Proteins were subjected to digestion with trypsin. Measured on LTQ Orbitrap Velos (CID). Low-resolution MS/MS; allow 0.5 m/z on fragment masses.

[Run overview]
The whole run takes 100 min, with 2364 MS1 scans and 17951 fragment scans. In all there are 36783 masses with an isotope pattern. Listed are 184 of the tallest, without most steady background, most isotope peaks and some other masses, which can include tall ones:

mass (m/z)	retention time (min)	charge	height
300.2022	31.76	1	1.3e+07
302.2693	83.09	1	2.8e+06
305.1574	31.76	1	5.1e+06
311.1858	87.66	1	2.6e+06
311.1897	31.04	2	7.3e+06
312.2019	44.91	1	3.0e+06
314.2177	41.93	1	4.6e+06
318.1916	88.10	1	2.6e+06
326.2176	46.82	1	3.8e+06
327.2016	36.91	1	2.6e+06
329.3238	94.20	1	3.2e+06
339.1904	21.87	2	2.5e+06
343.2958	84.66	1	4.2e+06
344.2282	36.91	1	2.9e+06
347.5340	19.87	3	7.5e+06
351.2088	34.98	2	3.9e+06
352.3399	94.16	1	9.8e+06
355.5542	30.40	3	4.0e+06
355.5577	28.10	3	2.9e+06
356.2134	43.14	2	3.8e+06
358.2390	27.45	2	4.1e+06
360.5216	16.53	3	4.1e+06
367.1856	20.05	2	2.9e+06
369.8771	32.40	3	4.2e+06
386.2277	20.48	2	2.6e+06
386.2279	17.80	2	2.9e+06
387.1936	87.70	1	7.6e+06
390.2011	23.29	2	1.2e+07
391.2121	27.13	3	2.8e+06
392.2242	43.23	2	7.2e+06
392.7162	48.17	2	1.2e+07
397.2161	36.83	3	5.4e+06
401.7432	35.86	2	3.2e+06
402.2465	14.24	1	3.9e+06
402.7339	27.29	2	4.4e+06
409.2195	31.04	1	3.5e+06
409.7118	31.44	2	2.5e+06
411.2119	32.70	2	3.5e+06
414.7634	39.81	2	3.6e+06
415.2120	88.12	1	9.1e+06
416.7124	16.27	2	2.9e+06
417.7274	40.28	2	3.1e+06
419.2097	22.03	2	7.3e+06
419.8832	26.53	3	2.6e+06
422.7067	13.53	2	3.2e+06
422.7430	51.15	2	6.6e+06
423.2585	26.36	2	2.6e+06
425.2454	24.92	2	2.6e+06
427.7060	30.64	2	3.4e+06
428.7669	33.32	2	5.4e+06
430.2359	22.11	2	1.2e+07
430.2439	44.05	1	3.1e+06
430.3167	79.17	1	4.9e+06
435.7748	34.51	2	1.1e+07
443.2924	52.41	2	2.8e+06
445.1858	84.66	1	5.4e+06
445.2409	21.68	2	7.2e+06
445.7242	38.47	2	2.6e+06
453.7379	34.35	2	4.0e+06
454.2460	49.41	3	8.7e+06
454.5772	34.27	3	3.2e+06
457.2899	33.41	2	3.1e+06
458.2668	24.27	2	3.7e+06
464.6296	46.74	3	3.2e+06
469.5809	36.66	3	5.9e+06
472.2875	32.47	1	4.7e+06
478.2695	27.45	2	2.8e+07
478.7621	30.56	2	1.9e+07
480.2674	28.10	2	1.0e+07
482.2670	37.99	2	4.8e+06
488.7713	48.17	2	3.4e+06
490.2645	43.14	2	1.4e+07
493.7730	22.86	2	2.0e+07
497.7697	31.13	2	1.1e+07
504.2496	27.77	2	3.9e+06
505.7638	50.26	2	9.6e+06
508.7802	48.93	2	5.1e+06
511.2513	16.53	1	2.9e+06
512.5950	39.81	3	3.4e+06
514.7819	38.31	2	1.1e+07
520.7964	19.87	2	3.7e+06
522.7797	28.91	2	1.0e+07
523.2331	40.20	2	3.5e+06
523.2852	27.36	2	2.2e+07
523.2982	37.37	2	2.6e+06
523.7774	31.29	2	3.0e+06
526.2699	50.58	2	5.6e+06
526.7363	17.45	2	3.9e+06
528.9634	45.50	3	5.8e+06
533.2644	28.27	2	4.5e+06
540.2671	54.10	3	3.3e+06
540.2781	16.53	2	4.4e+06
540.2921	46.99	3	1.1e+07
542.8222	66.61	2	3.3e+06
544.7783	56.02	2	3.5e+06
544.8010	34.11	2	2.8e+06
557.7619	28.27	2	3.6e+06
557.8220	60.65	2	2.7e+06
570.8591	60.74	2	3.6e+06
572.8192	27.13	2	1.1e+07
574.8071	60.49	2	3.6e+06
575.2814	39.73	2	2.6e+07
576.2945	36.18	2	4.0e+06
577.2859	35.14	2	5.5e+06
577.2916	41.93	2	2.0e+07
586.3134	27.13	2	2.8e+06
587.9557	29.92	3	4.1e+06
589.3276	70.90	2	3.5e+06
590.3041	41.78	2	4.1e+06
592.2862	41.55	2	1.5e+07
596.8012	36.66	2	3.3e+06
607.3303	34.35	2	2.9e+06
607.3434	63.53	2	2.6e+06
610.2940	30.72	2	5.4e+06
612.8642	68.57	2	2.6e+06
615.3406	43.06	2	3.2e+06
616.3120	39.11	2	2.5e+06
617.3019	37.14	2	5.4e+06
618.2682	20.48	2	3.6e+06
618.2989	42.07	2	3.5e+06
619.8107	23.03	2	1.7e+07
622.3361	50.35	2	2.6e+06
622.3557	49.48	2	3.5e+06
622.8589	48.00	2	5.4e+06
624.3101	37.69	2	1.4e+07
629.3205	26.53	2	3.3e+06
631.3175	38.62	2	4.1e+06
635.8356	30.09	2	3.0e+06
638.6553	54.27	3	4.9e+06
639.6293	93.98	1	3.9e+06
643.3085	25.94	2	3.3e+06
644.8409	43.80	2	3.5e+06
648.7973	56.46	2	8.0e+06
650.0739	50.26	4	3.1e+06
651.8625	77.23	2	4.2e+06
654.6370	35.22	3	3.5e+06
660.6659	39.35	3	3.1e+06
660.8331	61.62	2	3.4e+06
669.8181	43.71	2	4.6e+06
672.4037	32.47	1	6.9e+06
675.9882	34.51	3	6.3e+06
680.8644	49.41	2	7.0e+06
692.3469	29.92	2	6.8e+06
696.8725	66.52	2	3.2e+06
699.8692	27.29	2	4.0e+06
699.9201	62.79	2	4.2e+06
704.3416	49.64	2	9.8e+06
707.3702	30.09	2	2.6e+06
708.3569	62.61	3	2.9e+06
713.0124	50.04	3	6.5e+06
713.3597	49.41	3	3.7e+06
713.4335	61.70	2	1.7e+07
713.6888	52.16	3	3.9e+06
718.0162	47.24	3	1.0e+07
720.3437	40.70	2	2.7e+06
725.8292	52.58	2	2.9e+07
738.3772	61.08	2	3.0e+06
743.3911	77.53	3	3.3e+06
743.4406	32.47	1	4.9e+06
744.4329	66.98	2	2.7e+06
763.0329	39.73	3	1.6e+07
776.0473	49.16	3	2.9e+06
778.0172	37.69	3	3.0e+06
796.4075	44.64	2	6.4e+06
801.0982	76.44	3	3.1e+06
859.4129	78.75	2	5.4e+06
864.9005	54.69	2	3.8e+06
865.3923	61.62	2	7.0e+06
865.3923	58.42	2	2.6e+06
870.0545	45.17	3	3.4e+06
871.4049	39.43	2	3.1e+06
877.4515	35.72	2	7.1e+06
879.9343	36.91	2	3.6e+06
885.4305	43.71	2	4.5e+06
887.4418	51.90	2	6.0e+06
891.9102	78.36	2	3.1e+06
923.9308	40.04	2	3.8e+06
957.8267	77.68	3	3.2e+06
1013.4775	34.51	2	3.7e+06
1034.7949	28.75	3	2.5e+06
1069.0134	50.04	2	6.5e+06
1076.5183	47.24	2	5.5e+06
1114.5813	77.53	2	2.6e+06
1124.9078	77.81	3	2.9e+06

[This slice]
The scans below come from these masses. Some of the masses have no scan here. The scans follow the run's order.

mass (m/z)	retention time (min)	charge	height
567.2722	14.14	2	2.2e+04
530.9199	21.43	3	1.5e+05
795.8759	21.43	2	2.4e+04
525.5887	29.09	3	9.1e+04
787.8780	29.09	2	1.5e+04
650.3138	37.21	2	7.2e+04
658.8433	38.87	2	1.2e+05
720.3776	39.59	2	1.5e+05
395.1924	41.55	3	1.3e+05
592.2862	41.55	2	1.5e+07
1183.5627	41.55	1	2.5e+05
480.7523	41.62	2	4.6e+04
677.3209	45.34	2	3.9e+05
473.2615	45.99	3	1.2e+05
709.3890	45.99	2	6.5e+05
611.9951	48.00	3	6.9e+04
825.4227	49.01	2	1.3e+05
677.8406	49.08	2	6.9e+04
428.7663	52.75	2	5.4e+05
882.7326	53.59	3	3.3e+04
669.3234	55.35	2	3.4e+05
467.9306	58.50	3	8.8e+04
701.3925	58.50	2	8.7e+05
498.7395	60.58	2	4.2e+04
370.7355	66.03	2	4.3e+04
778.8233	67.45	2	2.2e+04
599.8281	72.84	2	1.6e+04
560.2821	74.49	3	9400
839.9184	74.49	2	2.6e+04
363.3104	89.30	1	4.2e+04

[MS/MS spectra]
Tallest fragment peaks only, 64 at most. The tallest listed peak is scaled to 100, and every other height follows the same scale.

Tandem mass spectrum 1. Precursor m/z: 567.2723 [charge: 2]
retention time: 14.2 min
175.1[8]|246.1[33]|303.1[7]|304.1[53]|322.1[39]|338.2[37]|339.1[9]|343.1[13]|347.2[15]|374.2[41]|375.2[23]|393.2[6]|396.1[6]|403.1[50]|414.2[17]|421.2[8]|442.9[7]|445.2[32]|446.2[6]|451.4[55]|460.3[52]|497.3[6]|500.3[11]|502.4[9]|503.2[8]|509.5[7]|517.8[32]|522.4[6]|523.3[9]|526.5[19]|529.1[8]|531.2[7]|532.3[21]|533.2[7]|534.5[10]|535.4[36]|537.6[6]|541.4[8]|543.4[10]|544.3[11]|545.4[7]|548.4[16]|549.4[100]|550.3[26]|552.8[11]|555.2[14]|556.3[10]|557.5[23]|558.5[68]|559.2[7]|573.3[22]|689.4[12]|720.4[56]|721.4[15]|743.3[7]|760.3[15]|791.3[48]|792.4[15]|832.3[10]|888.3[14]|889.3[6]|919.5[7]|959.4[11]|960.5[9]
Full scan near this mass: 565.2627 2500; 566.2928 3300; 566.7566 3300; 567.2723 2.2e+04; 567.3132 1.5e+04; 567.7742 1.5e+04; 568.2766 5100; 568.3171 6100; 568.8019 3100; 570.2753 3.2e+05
Fragment matches:
ion	m/z
y1 +R	175.1
y2 +A	246.1
y3 +Q	374.2
y4 +A	445.2
y5 +Q	573.3
y6 +M(+15.99)	720.4
y7 +A	791.3
y8 +Q	919.5
y8 2+	460.3
y9 2+ +D	517.8
b3 +VDQ	343.1
b4 +A	414.2
b6 +M(+15.99)Q	689.4
b7 +A	760.3
b8 +Q	888.3
b9 +A	959.4
b7-NH3	743.3
prec-H2O 2+	558.5
y4 iso1	446.2
y6 iso1	721.4
y7 iso1	792.4
b8 iso1	889.3
Top candidate: VDQAM(+15.99)QAQAR (secure, 99%)

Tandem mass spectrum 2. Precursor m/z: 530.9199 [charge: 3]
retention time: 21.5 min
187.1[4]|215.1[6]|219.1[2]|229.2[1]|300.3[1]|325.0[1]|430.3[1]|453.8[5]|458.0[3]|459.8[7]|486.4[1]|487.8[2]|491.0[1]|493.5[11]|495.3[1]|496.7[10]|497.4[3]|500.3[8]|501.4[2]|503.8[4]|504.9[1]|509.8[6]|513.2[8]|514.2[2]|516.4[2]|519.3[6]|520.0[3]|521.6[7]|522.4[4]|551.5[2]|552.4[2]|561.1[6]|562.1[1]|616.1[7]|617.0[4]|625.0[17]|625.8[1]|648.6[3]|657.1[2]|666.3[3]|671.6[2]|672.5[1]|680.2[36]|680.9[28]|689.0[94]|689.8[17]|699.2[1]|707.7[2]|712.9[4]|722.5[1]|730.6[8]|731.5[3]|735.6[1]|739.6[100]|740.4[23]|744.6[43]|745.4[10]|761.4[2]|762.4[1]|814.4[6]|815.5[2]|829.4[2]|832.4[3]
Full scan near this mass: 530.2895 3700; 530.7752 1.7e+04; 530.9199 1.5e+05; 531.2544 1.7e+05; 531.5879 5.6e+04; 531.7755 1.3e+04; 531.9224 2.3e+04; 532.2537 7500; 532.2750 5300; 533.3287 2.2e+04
Fragment matches:
ion	m/z
y5	666.3
y7 2+ +YY	496.7
y9 2+ +QQ	625.0
y10 2+ +Q	689.0
y11 2+ +T	739.6
y11 3+	493.5
b2 +IT	215.1
a2	187.1
Top candidate: ITQQQYYDEM(+15.99)KK (secure, 99%)

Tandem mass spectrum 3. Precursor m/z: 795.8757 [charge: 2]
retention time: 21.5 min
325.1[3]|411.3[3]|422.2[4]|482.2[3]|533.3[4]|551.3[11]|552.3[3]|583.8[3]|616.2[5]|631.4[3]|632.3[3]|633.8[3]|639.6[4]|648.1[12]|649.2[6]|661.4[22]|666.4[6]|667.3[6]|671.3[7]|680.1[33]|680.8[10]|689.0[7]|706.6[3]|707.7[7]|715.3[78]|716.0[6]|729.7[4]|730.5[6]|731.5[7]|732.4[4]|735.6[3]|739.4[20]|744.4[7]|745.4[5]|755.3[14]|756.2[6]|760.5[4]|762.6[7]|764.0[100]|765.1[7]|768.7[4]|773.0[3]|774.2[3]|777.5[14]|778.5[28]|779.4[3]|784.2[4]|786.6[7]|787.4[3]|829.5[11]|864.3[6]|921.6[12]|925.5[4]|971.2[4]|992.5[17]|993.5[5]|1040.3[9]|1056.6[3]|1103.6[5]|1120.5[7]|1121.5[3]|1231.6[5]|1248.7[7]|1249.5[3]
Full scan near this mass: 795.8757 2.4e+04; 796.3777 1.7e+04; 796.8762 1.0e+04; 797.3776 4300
Fragment matches:
ion	m/z
y3 +M(+15.99)KK	422.2
y4 +E	551.3
y5 +D	666.4
y6 +Y	829.5
y7 +Y	992.5
y8 +Q	1120.5
y9 +Q	1248.7
y11 2+ +TQ	739.4
b7	925.5
b8 +D	1040.3
y4-H2O	533.3
y5-H2O	648.1
y8-NH3	1103.6
y9-NH3	1231.6
y10-H2O 2+	680.1
b3-H2O	325.1
b6-H2O	744.4
y4 iso1	552.3
y5-H2O iso1	649.2
y7 iso1	993.5
y8 iso1	1121.5
y9 iso1	1249.5
Top candidate: ITQQQYYDEM(+15.99)KK (secure, 99%)

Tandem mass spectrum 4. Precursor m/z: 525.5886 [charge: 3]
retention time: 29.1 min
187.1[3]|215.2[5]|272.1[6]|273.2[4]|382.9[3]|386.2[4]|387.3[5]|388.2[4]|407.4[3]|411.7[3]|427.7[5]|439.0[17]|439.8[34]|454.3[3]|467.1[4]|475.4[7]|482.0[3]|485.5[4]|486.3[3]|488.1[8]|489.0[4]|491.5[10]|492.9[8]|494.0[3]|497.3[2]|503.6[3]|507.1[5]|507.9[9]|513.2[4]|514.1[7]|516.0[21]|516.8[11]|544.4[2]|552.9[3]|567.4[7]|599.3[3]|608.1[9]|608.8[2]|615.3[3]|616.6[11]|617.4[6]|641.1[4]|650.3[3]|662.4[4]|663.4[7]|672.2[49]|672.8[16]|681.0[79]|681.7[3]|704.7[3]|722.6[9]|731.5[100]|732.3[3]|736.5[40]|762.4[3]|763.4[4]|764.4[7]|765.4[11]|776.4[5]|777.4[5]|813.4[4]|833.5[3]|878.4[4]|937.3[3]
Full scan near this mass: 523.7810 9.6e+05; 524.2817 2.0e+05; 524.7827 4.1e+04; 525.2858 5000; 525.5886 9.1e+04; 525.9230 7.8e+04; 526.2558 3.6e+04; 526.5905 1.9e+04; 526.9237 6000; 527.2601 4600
Relative to scan 3, the neutral mass is about 15.99 Da lighter. Moved by the same mass, divided by the ion's charge: that scan's y5 to 650.3, y6 to 813.4, y11 2+ to 731.5.
Fragment matches:
ion	m/z
y5	650.3
y6 +Y	813.4
y6 2+	407.4
y8 2+ +QY	552.9
y9 2+ +Q	616.6
y10 2+ +Q	681.0
y11 2+ +T	731.5
y11 3+	488.1
b2 +IT	215.2
b5 +QQQ	599.3
b6 +Y	762.4
y9-H2O 2+	608.1
y11-H2O 2+	722.6
a2	187.1
Top candidate: ITQQQYYDEMKK (secure, 99%)

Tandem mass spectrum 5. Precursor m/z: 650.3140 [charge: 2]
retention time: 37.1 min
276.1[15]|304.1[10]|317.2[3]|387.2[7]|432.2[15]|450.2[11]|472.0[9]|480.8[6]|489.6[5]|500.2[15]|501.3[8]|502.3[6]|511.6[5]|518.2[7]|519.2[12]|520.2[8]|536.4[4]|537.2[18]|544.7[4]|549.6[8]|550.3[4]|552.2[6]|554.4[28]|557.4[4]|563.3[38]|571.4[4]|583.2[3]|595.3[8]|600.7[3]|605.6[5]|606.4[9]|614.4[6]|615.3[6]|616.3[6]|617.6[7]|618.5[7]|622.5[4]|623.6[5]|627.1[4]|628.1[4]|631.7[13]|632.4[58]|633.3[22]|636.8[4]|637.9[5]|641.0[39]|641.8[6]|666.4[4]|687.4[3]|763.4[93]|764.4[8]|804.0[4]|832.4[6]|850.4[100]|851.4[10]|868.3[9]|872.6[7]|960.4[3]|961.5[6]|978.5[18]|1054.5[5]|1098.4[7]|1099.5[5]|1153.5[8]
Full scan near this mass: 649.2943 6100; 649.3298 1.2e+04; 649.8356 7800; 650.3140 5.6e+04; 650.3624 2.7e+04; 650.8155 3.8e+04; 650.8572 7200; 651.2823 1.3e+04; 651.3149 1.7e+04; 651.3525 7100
Fragment matches:
ion	m/z
y3 +AVK	317.2
y5 +YN(+0.98)	595.3
y6 +A	666.4
y7 +P	763.4
y8 +S	850.4
y9 +Q	978.5
y10 2+ +F	563.3
b4	450.2
b5 +S	537.2
b8 +PAY	868.3
b10 +N(+0.98)A	1054.5
b11 +V	1153.5
y8-H2O	832.4
y9-H2O	960.4
y9-NH3	961.5
y10-H2O 2+	554.4
b3-H2O	304.1
b5-H2O	519.2
b6-H2O	616.3
b7-H2O	687.4
y4 or b4-H2O	432.2
prec-H2O 2+	641.0
y7 iso1	764.4
y8 iso1	851.4
Top candidate: SSFQSPAYN(+0.98)AVK (secure, 98%)

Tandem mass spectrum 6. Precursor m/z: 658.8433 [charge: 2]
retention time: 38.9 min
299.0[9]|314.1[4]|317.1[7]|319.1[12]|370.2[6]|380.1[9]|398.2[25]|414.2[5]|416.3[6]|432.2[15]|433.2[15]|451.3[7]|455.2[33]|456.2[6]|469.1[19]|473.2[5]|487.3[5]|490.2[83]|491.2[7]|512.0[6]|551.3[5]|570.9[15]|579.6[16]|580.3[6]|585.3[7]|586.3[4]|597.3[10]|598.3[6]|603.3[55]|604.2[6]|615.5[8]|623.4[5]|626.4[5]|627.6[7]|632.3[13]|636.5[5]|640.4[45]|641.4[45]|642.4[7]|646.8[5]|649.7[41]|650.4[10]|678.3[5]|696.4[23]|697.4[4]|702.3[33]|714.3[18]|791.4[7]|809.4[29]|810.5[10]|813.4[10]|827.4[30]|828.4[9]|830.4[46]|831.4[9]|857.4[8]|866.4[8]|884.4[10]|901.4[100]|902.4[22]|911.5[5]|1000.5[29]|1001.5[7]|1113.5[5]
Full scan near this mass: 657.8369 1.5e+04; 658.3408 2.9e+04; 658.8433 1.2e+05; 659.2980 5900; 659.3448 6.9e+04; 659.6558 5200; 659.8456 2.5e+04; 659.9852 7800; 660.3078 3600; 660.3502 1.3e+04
Fragment matches:
ion	m/z
y3 +DGK	319.1
y4 +N	433.2
y5 +G	490.2
y6 +L	603.3
y7 +V	702.3
y8 +Q	830.4
y9 +A	901.4
y9 2+	451.3
y10 +V	1000.5
y11 2+ +T	551.3
b4	317.1
b6 +VA	487.3
b8 +QV	714.3
b9 +L	827.4
b10 +G	884.4
b12 +ND	1113.5
y5-NH3	473.2
y6-H2O	585.3
y8-NH3	813.4
y12-H2O 2+	570.9
b4-H2O	299.0
b5-H2O	398.2
b6-H2O	469.1
b7-H2O	597.3
b8-H2O	696.4
b9-H2O	809.4
b10-H2O	866.4
prec-H2O 2+	649.7
y5 iso1	491.2
y6 iso1	604.2
b9-H2O iso1	810.5
b9 iso1	828.4
y8 iso1	831.4
y9 iso1	902.4
y10 iso1	1001.5
Top candidate: SAGTVAQVLGNDGK (secure, 99%)

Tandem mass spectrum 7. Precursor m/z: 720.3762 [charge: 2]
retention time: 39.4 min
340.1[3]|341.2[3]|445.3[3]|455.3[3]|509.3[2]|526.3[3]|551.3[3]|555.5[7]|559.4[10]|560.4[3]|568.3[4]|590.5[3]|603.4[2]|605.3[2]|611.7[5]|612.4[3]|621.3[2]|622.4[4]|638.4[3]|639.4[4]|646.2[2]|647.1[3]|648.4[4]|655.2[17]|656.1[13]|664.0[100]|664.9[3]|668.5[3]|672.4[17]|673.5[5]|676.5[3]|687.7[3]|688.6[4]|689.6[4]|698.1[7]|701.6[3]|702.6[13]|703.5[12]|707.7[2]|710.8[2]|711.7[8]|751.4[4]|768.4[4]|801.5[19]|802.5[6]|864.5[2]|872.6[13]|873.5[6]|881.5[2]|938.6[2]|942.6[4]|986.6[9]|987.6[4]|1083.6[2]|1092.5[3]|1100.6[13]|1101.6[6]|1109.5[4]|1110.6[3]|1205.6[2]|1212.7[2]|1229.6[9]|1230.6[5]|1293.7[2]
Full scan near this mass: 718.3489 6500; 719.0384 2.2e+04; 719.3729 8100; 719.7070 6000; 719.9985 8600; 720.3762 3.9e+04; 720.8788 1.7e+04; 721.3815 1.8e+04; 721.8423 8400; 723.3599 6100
Fragment matches:
ion	m/z
y4	445.3
y5 +N	559.4
y6 +L	672.4
y7 +E	801.5
y8 +A	872.6
y9 +N	986.6
y10 +N	1100.6
y11 +E	1229.6
y12 2+ +P	664.0
b3 +LPE	340.1
b5 +NN	568.3
b6 +A	639.4
b7 +E	768.4
b8 +L	881.5
b10 +NN	1109.5
b12 +LA	1293.7
y10-NH3	1083.6
y11-NH3	1212.7
b5-NH3	551.3
b6-H2O	621.3
b6-NH3	622.4
b7-NH3	751.4
b8-NH3	864.5
b10-NH3	1092.5
b11-NH3	1205.6
y5 iso1	560.4
y6 iso1	673.5
y7 iso1	802.5
y8 iso1	873.5
y9 iso1	987.6
y10 iso1	1101.6
b10 iso1	1110.6
y11 iso1	1230.6
Top candidate: LPENNAELNNLAK (secure, 99%)

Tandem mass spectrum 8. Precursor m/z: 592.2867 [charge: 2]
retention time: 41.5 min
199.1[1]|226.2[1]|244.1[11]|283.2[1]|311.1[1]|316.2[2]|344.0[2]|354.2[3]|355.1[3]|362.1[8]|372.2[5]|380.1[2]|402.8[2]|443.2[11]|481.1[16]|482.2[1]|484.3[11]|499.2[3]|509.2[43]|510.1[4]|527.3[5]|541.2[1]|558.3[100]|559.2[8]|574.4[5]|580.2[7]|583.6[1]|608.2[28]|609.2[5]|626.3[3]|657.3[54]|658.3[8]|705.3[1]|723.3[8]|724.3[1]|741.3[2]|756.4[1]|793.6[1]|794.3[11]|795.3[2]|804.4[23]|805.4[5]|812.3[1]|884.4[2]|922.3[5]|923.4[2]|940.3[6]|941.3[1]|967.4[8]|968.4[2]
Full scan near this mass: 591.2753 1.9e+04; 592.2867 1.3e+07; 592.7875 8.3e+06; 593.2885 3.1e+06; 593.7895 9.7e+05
Fragment matches:
ion	m/z
y2 +PK	244.1
y3 +Q	372.2
y4 +A	443.2
y5 +D	558.3
y6 +V	657.3
y7 +F	804.4
y7 2+	402.8
y8 +Y	967.4
y8 2+	484.3
b3 +ESY	380.1
b4 +F	527.3
b5 +V	626.3
b6 +D	741.3
b7 +A	812.3
b8 +Q	940.3
y3-H2O	354.2
y3-NH3	355.1
b3-H2O	362.1
b4-H2O	509.2
b5-H2O	608.2
b6-H2O	723.3
b7-H2O	794.3
b8-H2O	922.3
a4	499.2
y5 iso1	559.2
b5-H2O iso1	609.2
y6 iso1	658.3
b6-H2O iso1	724.3
y7 iso1	805.4
b8 iso1	941.3
y8 iso1	968.4
Top candidate: ESYFVDAQPK (secure, 99%)

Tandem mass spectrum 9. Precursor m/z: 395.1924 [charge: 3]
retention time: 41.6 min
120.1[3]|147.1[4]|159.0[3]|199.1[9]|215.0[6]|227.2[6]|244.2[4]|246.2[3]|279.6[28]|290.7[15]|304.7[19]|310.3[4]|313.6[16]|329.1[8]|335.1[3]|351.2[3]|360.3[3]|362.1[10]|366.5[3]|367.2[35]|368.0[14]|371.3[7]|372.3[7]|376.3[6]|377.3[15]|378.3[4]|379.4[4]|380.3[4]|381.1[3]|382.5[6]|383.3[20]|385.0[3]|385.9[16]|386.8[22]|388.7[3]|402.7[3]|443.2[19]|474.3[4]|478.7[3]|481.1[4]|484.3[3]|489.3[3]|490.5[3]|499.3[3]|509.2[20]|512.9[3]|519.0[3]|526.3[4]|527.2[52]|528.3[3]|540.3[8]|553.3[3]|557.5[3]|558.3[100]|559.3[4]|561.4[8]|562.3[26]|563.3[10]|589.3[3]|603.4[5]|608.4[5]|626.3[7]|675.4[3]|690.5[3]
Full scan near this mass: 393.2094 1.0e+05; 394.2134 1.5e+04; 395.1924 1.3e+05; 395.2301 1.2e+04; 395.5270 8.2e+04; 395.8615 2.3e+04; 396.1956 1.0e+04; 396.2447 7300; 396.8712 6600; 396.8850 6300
Same neutral mass as scan 8, in a different charge state and at about the same time. The peaks in common include scan 8's b4, b5, y2, y4, y5, y7 2+ and y8 2+.
Fragment matches:
ion	m/z
y1 +K	147.1
y2 +P	244.2
y4 +AQ	443.2
y5 +D	558.3
y5 2+	279.6
y7 2+ +FV	402.7
y8 2+ +Y	484.3
b4	527.2
b5 +V	626.3
b5 2+	313.6
y2-NH3	227.2
b2-H2O	199.1
b4-H2O	509.2
b5-H2O 2+	304.7
b3-H2O or b6-H2O 2+	362.1
immonium F	120.1
b4 iso1	528.3
y5 iso1	559.3
Top candidate: ESYFVDAQPK (secure, 99%)

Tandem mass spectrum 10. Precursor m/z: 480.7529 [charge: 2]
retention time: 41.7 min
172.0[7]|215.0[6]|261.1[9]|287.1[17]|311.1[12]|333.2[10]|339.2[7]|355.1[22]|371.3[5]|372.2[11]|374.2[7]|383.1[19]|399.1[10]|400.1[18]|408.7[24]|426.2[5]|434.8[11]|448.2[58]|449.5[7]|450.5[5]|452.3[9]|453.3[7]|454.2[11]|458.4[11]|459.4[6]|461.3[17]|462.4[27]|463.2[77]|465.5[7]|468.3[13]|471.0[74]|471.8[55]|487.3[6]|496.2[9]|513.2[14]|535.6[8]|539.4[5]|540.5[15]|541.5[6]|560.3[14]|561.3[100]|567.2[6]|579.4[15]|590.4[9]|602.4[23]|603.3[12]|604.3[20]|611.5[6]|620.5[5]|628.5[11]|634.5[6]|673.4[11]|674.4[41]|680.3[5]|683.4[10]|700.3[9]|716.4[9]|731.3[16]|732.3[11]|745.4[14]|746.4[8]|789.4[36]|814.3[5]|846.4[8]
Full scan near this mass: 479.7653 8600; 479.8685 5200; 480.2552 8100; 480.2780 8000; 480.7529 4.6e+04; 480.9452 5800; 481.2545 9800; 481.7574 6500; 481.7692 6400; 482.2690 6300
Fragment matches:
ion	m/z
y3 +SVK	333.2
y4 +D	448.2
y5 +I	561.3
y6 +L	674.4
y7 +D	789.4
y8 2+ +N	452.3
b2 +GN	172.0
b3 +D	287.1
b4 +L	400.1
b5 +I	513.2
b8 +DSV	814.3
b4-NH3	383.1
b5-NH3	496.2
Top candidate: GNDLIDSVK (secure, 99%)

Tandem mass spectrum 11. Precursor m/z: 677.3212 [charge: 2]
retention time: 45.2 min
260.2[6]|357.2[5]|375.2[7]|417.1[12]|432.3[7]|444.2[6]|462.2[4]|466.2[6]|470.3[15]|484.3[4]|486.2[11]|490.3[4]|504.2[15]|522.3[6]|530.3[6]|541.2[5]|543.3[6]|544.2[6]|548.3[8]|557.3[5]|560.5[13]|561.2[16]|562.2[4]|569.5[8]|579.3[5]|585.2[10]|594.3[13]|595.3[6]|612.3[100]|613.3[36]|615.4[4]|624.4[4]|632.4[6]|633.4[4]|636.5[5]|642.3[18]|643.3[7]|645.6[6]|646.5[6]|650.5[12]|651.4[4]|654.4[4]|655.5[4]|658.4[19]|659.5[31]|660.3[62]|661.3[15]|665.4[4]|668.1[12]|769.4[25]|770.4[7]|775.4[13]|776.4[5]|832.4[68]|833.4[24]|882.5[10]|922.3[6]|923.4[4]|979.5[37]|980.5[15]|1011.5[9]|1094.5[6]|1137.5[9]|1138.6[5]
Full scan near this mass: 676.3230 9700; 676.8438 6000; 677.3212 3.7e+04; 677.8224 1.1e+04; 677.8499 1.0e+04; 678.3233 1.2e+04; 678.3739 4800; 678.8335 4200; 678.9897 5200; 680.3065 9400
Fragment matches:
ion	m/z
y2 +LK	260.2
y4 +GD	432.3
y7 +VPM(+15.99)	775.4
y8 +G	832.4
y9 +F	979.5
y11 +GT	1137.5
y11 2+	569.5
b5	522.3
b9	922.3
b11 +GD	1094.5
y6-H2O	658.4
y11-H2O 2+	560.5
b4-H2O	357.2
b5-H2O	504.2
b7-H2O	660.3
b6-H2O or y5-H2O	561.2
b7-H2O iso1	661.3
y7 iso1	776.4
y8 iso1	833.4
b9 iso1	923.4
y9 iso1	980.5
y11 iso1	1138.6
Top candidate: SEGTFGVPM(+15.99)GDLK (probable, 95%)

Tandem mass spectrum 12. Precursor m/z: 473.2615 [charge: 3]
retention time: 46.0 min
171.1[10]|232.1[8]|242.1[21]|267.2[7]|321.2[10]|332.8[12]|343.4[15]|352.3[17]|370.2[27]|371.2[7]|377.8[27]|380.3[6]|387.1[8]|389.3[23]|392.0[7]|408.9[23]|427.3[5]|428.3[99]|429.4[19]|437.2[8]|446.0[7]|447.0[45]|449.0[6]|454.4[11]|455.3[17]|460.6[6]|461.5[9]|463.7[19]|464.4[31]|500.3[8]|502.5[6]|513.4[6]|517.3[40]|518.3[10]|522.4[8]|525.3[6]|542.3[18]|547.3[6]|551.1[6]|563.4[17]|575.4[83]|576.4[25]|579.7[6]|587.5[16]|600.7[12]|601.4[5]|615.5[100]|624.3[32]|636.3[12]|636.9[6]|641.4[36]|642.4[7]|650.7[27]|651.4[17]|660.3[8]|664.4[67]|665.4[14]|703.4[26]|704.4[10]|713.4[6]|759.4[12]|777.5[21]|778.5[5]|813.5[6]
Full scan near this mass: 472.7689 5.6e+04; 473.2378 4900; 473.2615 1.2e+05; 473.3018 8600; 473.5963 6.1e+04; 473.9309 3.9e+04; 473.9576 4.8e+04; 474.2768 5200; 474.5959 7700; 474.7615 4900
Fragment matches:
ion	m/z
y4	464.4
y5 +V	563.4
y6 +T	664.4
y6 2+	332.8
y7 +I	777.5
y7 2+	389.3
y12 2+	624.3
b2 +VA	171.1
b3 +A	242.1
b6 +DAN	542.3
b7 +V	641.4
b7 2+	321.2
b8 2+ +I	377.8
y7-H2O	759.4
y12-H2O 2+	615.5
b6-NH3	525.3
b5 or b9 2+	428.3
b7 iso1	642.4
y6 iso1	665.4
y7 iso1	778.5
Top candidate: VAADANVITVM(+15.99)VAK (secure, 99%)

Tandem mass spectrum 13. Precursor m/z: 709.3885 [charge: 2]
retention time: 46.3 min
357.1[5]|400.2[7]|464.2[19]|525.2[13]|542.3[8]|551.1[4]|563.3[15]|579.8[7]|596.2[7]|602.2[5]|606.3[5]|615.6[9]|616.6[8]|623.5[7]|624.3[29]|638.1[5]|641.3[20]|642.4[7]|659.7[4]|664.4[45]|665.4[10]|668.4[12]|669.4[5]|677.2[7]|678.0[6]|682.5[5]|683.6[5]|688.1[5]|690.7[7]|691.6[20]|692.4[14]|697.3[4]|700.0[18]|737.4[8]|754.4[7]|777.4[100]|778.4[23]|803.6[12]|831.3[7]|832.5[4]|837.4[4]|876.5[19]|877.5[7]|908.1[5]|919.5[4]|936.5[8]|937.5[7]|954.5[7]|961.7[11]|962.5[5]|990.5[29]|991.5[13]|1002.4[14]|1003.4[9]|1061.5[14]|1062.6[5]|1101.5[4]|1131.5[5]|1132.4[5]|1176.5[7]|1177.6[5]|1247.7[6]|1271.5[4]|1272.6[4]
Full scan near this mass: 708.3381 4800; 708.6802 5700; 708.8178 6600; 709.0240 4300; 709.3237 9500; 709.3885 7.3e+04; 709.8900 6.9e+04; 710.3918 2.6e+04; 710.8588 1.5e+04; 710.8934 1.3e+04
The same neutral mass as scan 12, in a different charge state and at about the same time. Shared peaks include that scan's b6, b7, y4, y5, y6 and y7.
Fragment matches:
ion	m/z
y4	464.2
y5 +V	563.3
y6 +T	664.4
y7 +I	777.4
y8 +V	876.5
y9 +N	990.5
y10 +A	1061.5
y11 +D	1176.5
y12 +A	1247.7
b4	357.1
b6 +AN	542.3
b7 +V	641.3
b8 +I	754.4
b10 +TV	954.5
b11 +M(+15.99)	1101.5
b13 +VA	1271.5
b6-NH3	525.2
b8-NH3	737.4
b9-H2O	837.4
b10-H2O	936.5
a5	400.2
y12 2+ or b7-NH3	624.3
b7 iso1	642.4
y6 iso1	665.4
y7 iso1	778.4
y8 iso1	877.5
y9 iso1	991.5
y10 iso1	1062.6
y11 iso1	1177.6
Top candidate: VAADANVITVM(+15.99)VAK (secure, 99%)

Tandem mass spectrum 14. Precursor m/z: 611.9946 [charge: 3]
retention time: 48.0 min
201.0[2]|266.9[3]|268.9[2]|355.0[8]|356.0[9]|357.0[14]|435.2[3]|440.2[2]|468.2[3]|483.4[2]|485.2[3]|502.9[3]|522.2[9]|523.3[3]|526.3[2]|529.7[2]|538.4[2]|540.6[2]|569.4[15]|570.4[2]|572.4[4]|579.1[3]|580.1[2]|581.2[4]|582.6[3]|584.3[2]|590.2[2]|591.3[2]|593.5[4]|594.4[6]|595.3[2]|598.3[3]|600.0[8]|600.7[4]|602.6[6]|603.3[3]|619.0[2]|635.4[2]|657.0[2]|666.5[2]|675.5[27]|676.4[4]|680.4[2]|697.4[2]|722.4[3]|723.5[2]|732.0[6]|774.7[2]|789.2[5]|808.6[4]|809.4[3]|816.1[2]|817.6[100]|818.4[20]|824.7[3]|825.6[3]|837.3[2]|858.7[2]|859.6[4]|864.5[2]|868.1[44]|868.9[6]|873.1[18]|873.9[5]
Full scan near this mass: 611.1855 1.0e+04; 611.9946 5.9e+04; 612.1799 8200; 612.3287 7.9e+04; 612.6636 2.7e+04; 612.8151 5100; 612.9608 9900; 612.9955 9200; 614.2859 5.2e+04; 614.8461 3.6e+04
Fragment matches:
ion	m/z
y4	522.2
y5 +L	635.4
y6 +S	722.4
y7 +D	837.3
y10 2+ +GDK	569.4
y11 2+ +V	619.0
y12 2+ +L	675.5
y13 2+ +I	732.0
y15 2+ +GN	817.6
y16 2+ +T	868.1
b5	485.2
b6 +L	598.3
b7 +V	697.4
y9-H2O 3+ or b4-NH3	355.0
y4 iso1	523.3
y6 iso1	723.5
Top candidate: VTGNILVGDKDSLSYPR (secure, 99%)

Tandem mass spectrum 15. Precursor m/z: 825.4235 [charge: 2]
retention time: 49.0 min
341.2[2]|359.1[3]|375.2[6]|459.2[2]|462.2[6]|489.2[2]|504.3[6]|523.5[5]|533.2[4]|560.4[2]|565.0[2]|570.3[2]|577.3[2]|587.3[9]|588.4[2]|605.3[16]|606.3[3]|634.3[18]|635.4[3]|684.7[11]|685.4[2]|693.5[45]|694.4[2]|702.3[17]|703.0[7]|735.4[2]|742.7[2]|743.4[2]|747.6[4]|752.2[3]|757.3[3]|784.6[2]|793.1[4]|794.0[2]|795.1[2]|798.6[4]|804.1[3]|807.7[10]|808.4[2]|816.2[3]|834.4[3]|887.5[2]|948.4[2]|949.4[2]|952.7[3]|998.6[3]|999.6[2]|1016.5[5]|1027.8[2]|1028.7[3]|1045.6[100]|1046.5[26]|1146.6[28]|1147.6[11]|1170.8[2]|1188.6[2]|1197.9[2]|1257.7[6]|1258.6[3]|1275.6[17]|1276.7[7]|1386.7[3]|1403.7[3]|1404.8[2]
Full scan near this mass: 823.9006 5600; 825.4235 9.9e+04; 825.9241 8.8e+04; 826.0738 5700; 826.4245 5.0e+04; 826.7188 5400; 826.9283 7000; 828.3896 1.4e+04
Fragment matches:
ion	m/z
y4	462.2
y5 +A	533.2
y6 +T	634.3
y7 +I	747.6
y8 +S	834.4
y9 +N	948.4
y10 +P	1045.6
y11 +T	1146.6
y13 +QE	1403.7
b4	504.3
b5 +T	605.3
b6 +P	702.3
b9 +NSI	1016.5
b11 +TA	1188.6
y13-NH3	1386.7
y13-H2O 2+	693.5
b5-H2O	587.3
b6-NH3	685.4
b9-H2O	998.6
a5	577.3
y12 or b12	1275.6
b5 iso1	606.3
y6 iso1	635.4
y9 iso1	949.4
y10 iso1	1046.5
y11 iso1	1147.6
y13 iso1	1404.8
Top candidate: FVQETPNSITASLDK (secure, 99%)

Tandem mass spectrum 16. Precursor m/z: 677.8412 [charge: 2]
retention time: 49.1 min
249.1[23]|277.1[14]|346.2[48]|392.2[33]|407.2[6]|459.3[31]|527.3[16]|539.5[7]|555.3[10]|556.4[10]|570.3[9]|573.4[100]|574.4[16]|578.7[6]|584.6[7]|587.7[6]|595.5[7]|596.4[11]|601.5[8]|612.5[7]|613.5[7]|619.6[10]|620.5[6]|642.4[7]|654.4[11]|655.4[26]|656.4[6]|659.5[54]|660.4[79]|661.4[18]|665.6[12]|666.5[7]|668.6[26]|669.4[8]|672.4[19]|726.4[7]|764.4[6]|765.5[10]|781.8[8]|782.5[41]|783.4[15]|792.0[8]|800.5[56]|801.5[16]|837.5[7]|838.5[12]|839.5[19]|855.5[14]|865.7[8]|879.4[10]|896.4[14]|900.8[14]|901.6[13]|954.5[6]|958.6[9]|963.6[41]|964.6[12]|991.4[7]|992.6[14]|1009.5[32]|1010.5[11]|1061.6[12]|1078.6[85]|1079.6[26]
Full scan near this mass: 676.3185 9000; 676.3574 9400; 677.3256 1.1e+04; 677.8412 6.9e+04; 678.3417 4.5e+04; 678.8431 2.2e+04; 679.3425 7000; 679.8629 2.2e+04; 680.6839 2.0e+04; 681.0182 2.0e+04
Fragment matches:
ion	m/z
y3 +GNR	346.2
y4 +I	459.3
y5 +N	573.4
y6 +V	672.4
y7 +Q	800.5
y8 +Y	963.6
y9 +D	1078.6
y10 2+ +L	596.4
b2 +YL	277.1
b3 +D	392.2
b4 +Y	555.3
b6 +QV	782.5
b7 +N	896.4
b8 +I	1009.5
y6-H2O	654.4
y9-NH3	1061.6
b6-H2O	764.4
b7-NH3	879.4
b8-H2O	991.4
b8-NH3	992.6
a2	249.1
a4	527.3
y5 iso1	574.4
y7 iso1	801.5
y8 iso1	964.6
b8 iso1	1010.5
y9 iso1	1079.6
Top candidate: YLDYQVNIGNR (secure, 99%)

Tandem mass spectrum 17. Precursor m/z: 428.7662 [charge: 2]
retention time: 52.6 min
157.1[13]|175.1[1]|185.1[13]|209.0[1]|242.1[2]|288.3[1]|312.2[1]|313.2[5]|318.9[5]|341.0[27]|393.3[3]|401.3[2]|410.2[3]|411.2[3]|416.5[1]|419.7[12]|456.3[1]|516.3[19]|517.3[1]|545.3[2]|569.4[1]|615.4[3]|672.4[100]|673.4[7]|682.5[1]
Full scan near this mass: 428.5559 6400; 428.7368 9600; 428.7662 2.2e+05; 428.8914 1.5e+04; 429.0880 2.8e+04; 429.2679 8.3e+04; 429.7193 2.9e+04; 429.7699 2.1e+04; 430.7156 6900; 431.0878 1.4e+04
Fragment matches:
ion	m/z
y1 +R	175.1
y3 +LL	401.3
y4 +D	516.3
y5 +V	615.4
y6 +G	672.4
y7 2+ +I	393.3
b2 +AI	185.1
b3 +G	242.1
b4 +V	341.0
b6 +DL	569.4
a4	313.2
y1-H2O or a2	157.1
prec-H2O 2+	419.7
y4 iso1	517.3
y6 iso1	673.4
Top candidate: AIGVDLLR (secure, 99%)

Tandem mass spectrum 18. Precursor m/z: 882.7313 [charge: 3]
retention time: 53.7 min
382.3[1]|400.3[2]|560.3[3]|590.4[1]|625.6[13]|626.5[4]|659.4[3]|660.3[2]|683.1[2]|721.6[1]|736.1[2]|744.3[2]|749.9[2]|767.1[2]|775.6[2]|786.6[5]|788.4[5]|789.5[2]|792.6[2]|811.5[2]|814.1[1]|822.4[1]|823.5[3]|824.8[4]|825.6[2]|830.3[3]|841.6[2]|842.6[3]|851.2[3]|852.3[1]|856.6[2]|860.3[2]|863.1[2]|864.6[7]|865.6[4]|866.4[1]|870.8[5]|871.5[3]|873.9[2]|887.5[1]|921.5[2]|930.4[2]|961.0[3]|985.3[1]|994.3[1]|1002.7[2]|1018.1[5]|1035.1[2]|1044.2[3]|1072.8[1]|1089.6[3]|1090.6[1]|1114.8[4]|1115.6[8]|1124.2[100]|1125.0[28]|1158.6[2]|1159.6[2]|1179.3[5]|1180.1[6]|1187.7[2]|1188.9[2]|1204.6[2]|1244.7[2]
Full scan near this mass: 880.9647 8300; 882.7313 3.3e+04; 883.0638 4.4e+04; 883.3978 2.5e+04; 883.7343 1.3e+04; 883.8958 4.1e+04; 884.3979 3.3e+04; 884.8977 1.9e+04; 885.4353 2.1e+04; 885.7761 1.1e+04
Fragment matches:
ion	m/z
y5	560.3
y6 +V	659.4
y7 +E	788.4
y9 +DV	1002.7
y10 +S	1089.6
y17 2+	961.0
y18 2+ +N	1018.1
y20 2+ +PD	1124.2
y21 3+ +Q	792.6
b19 2+	1044.2
b16-H2O 2+	871.5
y6 iso1	660.3
y7 iso1	789.5
y10 iso1	1090.6
Top candidate: GTLQPDNTHSDEFDSDVEVGDLQK (secure, 99%)

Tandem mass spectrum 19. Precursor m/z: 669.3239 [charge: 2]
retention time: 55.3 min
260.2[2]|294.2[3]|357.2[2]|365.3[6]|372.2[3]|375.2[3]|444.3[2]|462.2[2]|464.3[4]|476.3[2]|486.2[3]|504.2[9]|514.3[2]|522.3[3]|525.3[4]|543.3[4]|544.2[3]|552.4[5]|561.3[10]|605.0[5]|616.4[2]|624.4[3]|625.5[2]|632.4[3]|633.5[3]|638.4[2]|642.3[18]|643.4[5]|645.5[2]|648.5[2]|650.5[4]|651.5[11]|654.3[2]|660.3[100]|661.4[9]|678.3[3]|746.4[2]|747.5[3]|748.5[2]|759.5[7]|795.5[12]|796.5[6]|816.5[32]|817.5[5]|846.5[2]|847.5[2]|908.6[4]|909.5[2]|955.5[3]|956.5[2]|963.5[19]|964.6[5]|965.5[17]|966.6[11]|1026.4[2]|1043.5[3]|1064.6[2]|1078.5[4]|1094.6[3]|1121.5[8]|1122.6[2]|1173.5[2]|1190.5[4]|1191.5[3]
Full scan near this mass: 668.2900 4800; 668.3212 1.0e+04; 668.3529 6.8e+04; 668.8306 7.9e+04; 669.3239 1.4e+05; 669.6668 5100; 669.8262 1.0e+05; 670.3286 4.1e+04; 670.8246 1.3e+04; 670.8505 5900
Compared with scan 11, this peptide measures about 15.99 Da lighter. The peaks in common include that scan's b5 and y2. Shifted by that mass: scan 11's b11 to 1078.5, y7 to 759.5, y8 to 816.5, y9 to 963.5, y11 to 1121.5.
Fragment matches:
ion	m/z
y2 +LK	260.2
y7	759.5
y8 +G	816.5
y9 +F	963.5
y10 +T	1064.6
y11 +G	1121.5
b5	522.3
b7 +GV	678.3
b11	1078.5
y6-H2O	642.3
b4-H2O	357.2
b5-H2O	504.2
b12-H2O	1173.5
b6-H2O or y11 2+	561.3
y8 iso1	817.5
y9 iso1	964.6
y11 iso1	1122.6
Top candidate: SEGTFGVPMGDLK (secure, 99%)

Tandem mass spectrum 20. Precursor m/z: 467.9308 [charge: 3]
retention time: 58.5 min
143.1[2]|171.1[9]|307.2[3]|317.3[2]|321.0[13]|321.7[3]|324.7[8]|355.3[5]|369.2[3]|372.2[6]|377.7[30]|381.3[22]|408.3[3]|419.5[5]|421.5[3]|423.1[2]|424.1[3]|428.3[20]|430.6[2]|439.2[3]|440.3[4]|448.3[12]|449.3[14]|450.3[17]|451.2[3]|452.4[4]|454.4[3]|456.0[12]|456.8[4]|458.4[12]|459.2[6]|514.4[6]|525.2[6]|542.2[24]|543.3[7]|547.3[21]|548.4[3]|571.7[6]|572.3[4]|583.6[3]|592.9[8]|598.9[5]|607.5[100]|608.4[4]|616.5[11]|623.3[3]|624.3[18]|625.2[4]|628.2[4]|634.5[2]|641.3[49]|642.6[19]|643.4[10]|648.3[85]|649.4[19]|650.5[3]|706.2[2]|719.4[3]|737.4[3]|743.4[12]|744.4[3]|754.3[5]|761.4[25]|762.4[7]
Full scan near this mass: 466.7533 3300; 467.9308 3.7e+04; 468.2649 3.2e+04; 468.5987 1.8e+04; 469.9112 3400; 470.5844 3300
Against scan 13, this peptide measures about 15.99 Da lighter. Shared peaks include scan 13's b6, b7 and b8. Shifted by that mass: scan 13's y4 to 448.3, y5 to 547.3, y6 to 648.3, y7 to 761.4.
Fragment matches:
ion	m/z
y3 +VAK	317.3
y4 +M	448.3
y5 +V	547.3
y6 +T	648.3
y7 +I	761.4
y7 2+	381.3
y12 2+	616.5
b2 +VA	171.1
b6	542.2
b7 +V	641.3
b7 2+	321.0
b8 +I	754.3
b8 2+	377.7
b12 2+	592.9
y7-H2O	743.4
y12-H2O 2+	607.5
b6-NH3	525.2
b7-H2O	623.3
b7-NH3	624.3
a2	143.1
b9 2+ or b5	428.3
y5 iso1	548.4
b7-NH3 iso1	625.2
y6 iso1	649.4
y7 iso1	762.4
Top candidate: VAADANVITVMVAK (secure, 99%)

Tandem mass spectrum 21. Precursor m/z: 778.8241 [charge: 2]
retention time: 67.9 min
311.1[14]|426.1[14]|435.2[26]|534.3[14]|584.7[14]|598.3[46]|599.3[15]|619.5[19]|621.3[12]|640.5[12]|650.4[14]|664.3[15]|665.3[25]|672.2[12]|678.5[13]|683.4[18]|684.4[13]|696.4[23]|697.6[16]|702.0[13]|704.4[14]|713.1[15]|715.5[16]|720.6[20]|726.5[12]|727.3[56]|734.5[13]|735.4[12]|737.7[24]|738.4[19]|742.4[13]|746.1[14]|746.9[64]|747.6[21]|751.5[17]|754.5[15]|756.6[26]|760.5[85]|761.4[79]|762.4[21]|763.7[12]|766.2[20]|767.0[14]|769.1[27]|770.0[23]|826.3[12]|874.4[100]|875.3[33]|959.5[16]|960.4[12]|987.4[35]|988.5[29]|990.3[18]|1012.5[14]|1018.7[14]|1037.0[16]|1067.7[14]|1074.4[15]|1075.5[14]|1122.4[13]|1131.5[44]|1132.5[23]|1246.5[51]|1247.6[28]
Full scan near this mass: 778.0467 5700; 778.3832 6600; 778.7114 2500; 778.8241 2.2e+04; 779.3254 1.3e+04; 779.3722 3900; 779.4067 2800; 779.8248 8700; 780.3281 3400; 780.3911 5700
Fragment matches:
ion	m/z
y3 +MER	435.2
y4 +Y	598.3
y5 +E	727.3
y6 +F	874.4
y7 +L	987.4
y8 +S	1074.4
y9 +G	1131.5
y10 +D	1246.5
b2 +M(+15.99)Y	311.1
b3 +D	426.1
b8	959.5
b9 +Y	1122.4
b6-H2O	665.3
y4 iso1	599.3
y6 iso1	875.3
b8 iso1	960.4
y9 iso1	1132.5
y10 iso1	1247.6
Top candidate: M(+15.99)YDGSLFEYMER (secure, 99%)

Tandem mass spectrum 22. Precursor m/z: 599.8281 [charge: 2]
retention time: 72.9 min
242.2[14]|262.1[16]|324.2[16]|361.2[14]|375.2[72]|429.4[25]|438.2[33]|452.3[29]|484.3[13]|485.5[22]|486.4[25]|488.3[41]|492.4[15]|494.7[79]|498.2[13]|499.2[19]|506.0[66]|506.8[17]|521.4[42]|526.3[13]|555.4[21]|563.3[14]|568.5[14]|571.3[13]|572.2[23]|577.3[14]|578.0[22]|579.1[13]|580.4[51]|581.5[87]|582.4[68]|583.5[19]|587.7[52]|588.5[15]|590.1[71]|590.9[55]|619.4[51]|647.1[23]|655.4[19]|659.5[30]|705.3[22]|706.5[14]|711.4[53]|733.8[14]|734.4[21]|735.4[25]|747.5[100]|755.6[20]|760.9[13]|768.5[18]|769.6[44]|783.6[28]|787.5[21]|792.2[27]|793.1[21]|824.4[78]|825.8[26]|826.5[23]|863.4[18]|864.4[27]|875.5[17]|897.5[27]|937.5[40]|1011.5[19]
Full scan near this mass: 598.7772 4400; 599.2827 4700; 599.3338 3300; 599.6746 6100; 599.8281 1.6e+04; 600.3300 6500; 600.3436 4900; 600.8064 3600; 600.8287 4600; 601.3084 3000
Fragment matches:
ion	m/z
y2 +DK	262.1
y3 +L	375.2
y4 +I	488.3
y5 +M	619.4
y6 +Q	747.5
y7 +Q	875.5
y7 2+	438.2
y8 2+ +L	494.7
b3 +(-17.03)-QVL	324.2
b4 +Q	452.3
b5 +Q	580.4
b6 +M	711.4
b7 +I	824.4
b8 +L	937.5
b5-NH3	563.3
Top candidate: (-17.03)-QVLQQMILDK (secure, 99%)

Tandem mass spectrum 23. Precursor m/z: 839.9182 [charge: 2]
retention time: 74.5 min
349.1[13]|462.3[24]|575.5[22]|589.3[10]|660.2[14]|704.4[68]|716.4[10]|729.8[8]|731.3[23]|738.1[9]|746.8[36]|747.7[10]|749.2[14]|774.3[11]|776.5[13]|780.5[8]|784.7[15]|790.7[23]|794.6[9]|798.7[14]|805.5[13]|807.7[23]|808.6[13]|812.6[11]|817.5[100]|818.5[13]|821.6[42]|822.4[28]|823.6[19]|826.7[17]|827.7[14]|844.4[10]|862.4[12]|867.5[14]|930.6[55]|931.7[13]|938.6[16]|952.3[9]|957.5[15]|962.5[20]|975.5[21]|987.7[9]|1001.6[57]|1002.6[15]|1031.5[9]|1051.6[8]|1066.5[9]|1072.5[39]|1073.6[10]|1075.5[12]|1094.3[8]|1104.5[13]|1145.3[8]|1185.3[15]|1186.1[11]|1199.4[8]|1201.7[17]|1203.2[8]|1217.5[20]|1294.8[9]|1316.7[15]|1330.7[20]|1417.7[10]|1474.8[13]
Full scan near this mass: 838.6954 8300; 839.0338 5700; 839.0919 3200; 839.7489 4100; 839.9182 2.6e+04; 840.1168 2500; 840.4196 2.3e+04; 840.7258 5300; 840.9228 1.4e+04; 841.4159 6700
Fragment matches:
ion	m/z
y3 +SSR	349.1
y4 +L	462.3
y5 +I	575.5
y6 +E	704.4
y7 +I	817.5
y8 +I	930.6
y9 +A	1001.6
y10 +A	1072.5
y11 +E	1201.7
y12 +D	1316.7
y14 +GT	1474.8
y14 2+	738.1
b8	749.2
b9 +I	862.4
b10 +I	975.5
b11 +E	1104.5
b12 +I	1217.5
b13 +L	1330.7
b6-H2O	589.3
b7-H2O	660.2
b8-H2O	731.3
b9-H2O	844.4
b10-H2O	957.5
b14 or y13	1417.7
y7 iso1	818.5
y8 iso1	931.7
y9 iso1	1002.6
y10 iso1	1073.6
Top candidate: GM(+15.99)GTDEAAIIEILSSR (secure, 99%)

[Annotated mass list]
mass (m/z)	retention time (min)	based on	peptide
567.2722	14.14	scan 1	VDQAM(+15.99)QAQAR
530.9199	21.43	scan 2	ITQQQYYDEM(+15.99)KK
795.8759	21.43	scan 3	ITQQQYYDEM(+15.99)KK
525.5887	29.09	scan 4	ITQQQYYDEMKK
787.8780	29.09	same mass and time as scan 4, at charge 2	ITQQQYYDEMKK
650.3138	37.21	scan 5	SSFQSPAYN(+0.98)AVK
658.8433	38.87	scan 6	SAGTVAQVLGNDGK
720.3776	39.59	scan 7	LPENNAELNNLAK
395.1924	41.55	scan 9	ESYFVDAQPK
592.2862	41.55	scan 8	ESYFVDAQPK
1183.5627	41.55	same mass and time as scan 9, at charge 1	ESYFVDAQPK
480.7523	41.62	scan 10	GNDLIDSVK
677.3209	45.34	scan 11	SEGTFGVPM(+15.99)GDLK
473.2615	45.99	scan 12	VAADANVITVM(+15.99)VAK
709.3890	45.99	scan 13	VAADANVITVM(+15.99)VAK
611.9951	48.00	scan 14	VTGNILVGDKDSLSYPR
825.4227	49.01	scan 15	FVQETPNSITASLDK
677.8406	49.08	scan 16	YLDYQVNIGNR
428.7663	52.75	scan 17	AIGVDLLR
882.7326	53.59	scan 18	GTLQPDNTHSDEFDSDVEVGDLQK
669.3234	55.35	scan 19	SEGTFGVPMGDLK
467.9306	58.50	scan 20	VAADANVITVMVAK
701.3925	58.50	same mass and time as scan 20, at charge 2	VAADANVITVMVAK
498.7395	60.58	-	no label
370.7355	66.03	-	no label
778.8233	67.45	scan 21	M(+15.99)YDGSLFEYMER
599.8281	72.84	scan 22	(-17.03)-QVLQQMILDK
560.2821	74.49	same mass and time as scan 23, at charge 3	GM(+15.99)GTDEAAIIEILSSR
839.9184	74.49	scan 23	GM(+15.99)GTDEAAIIEILSSR
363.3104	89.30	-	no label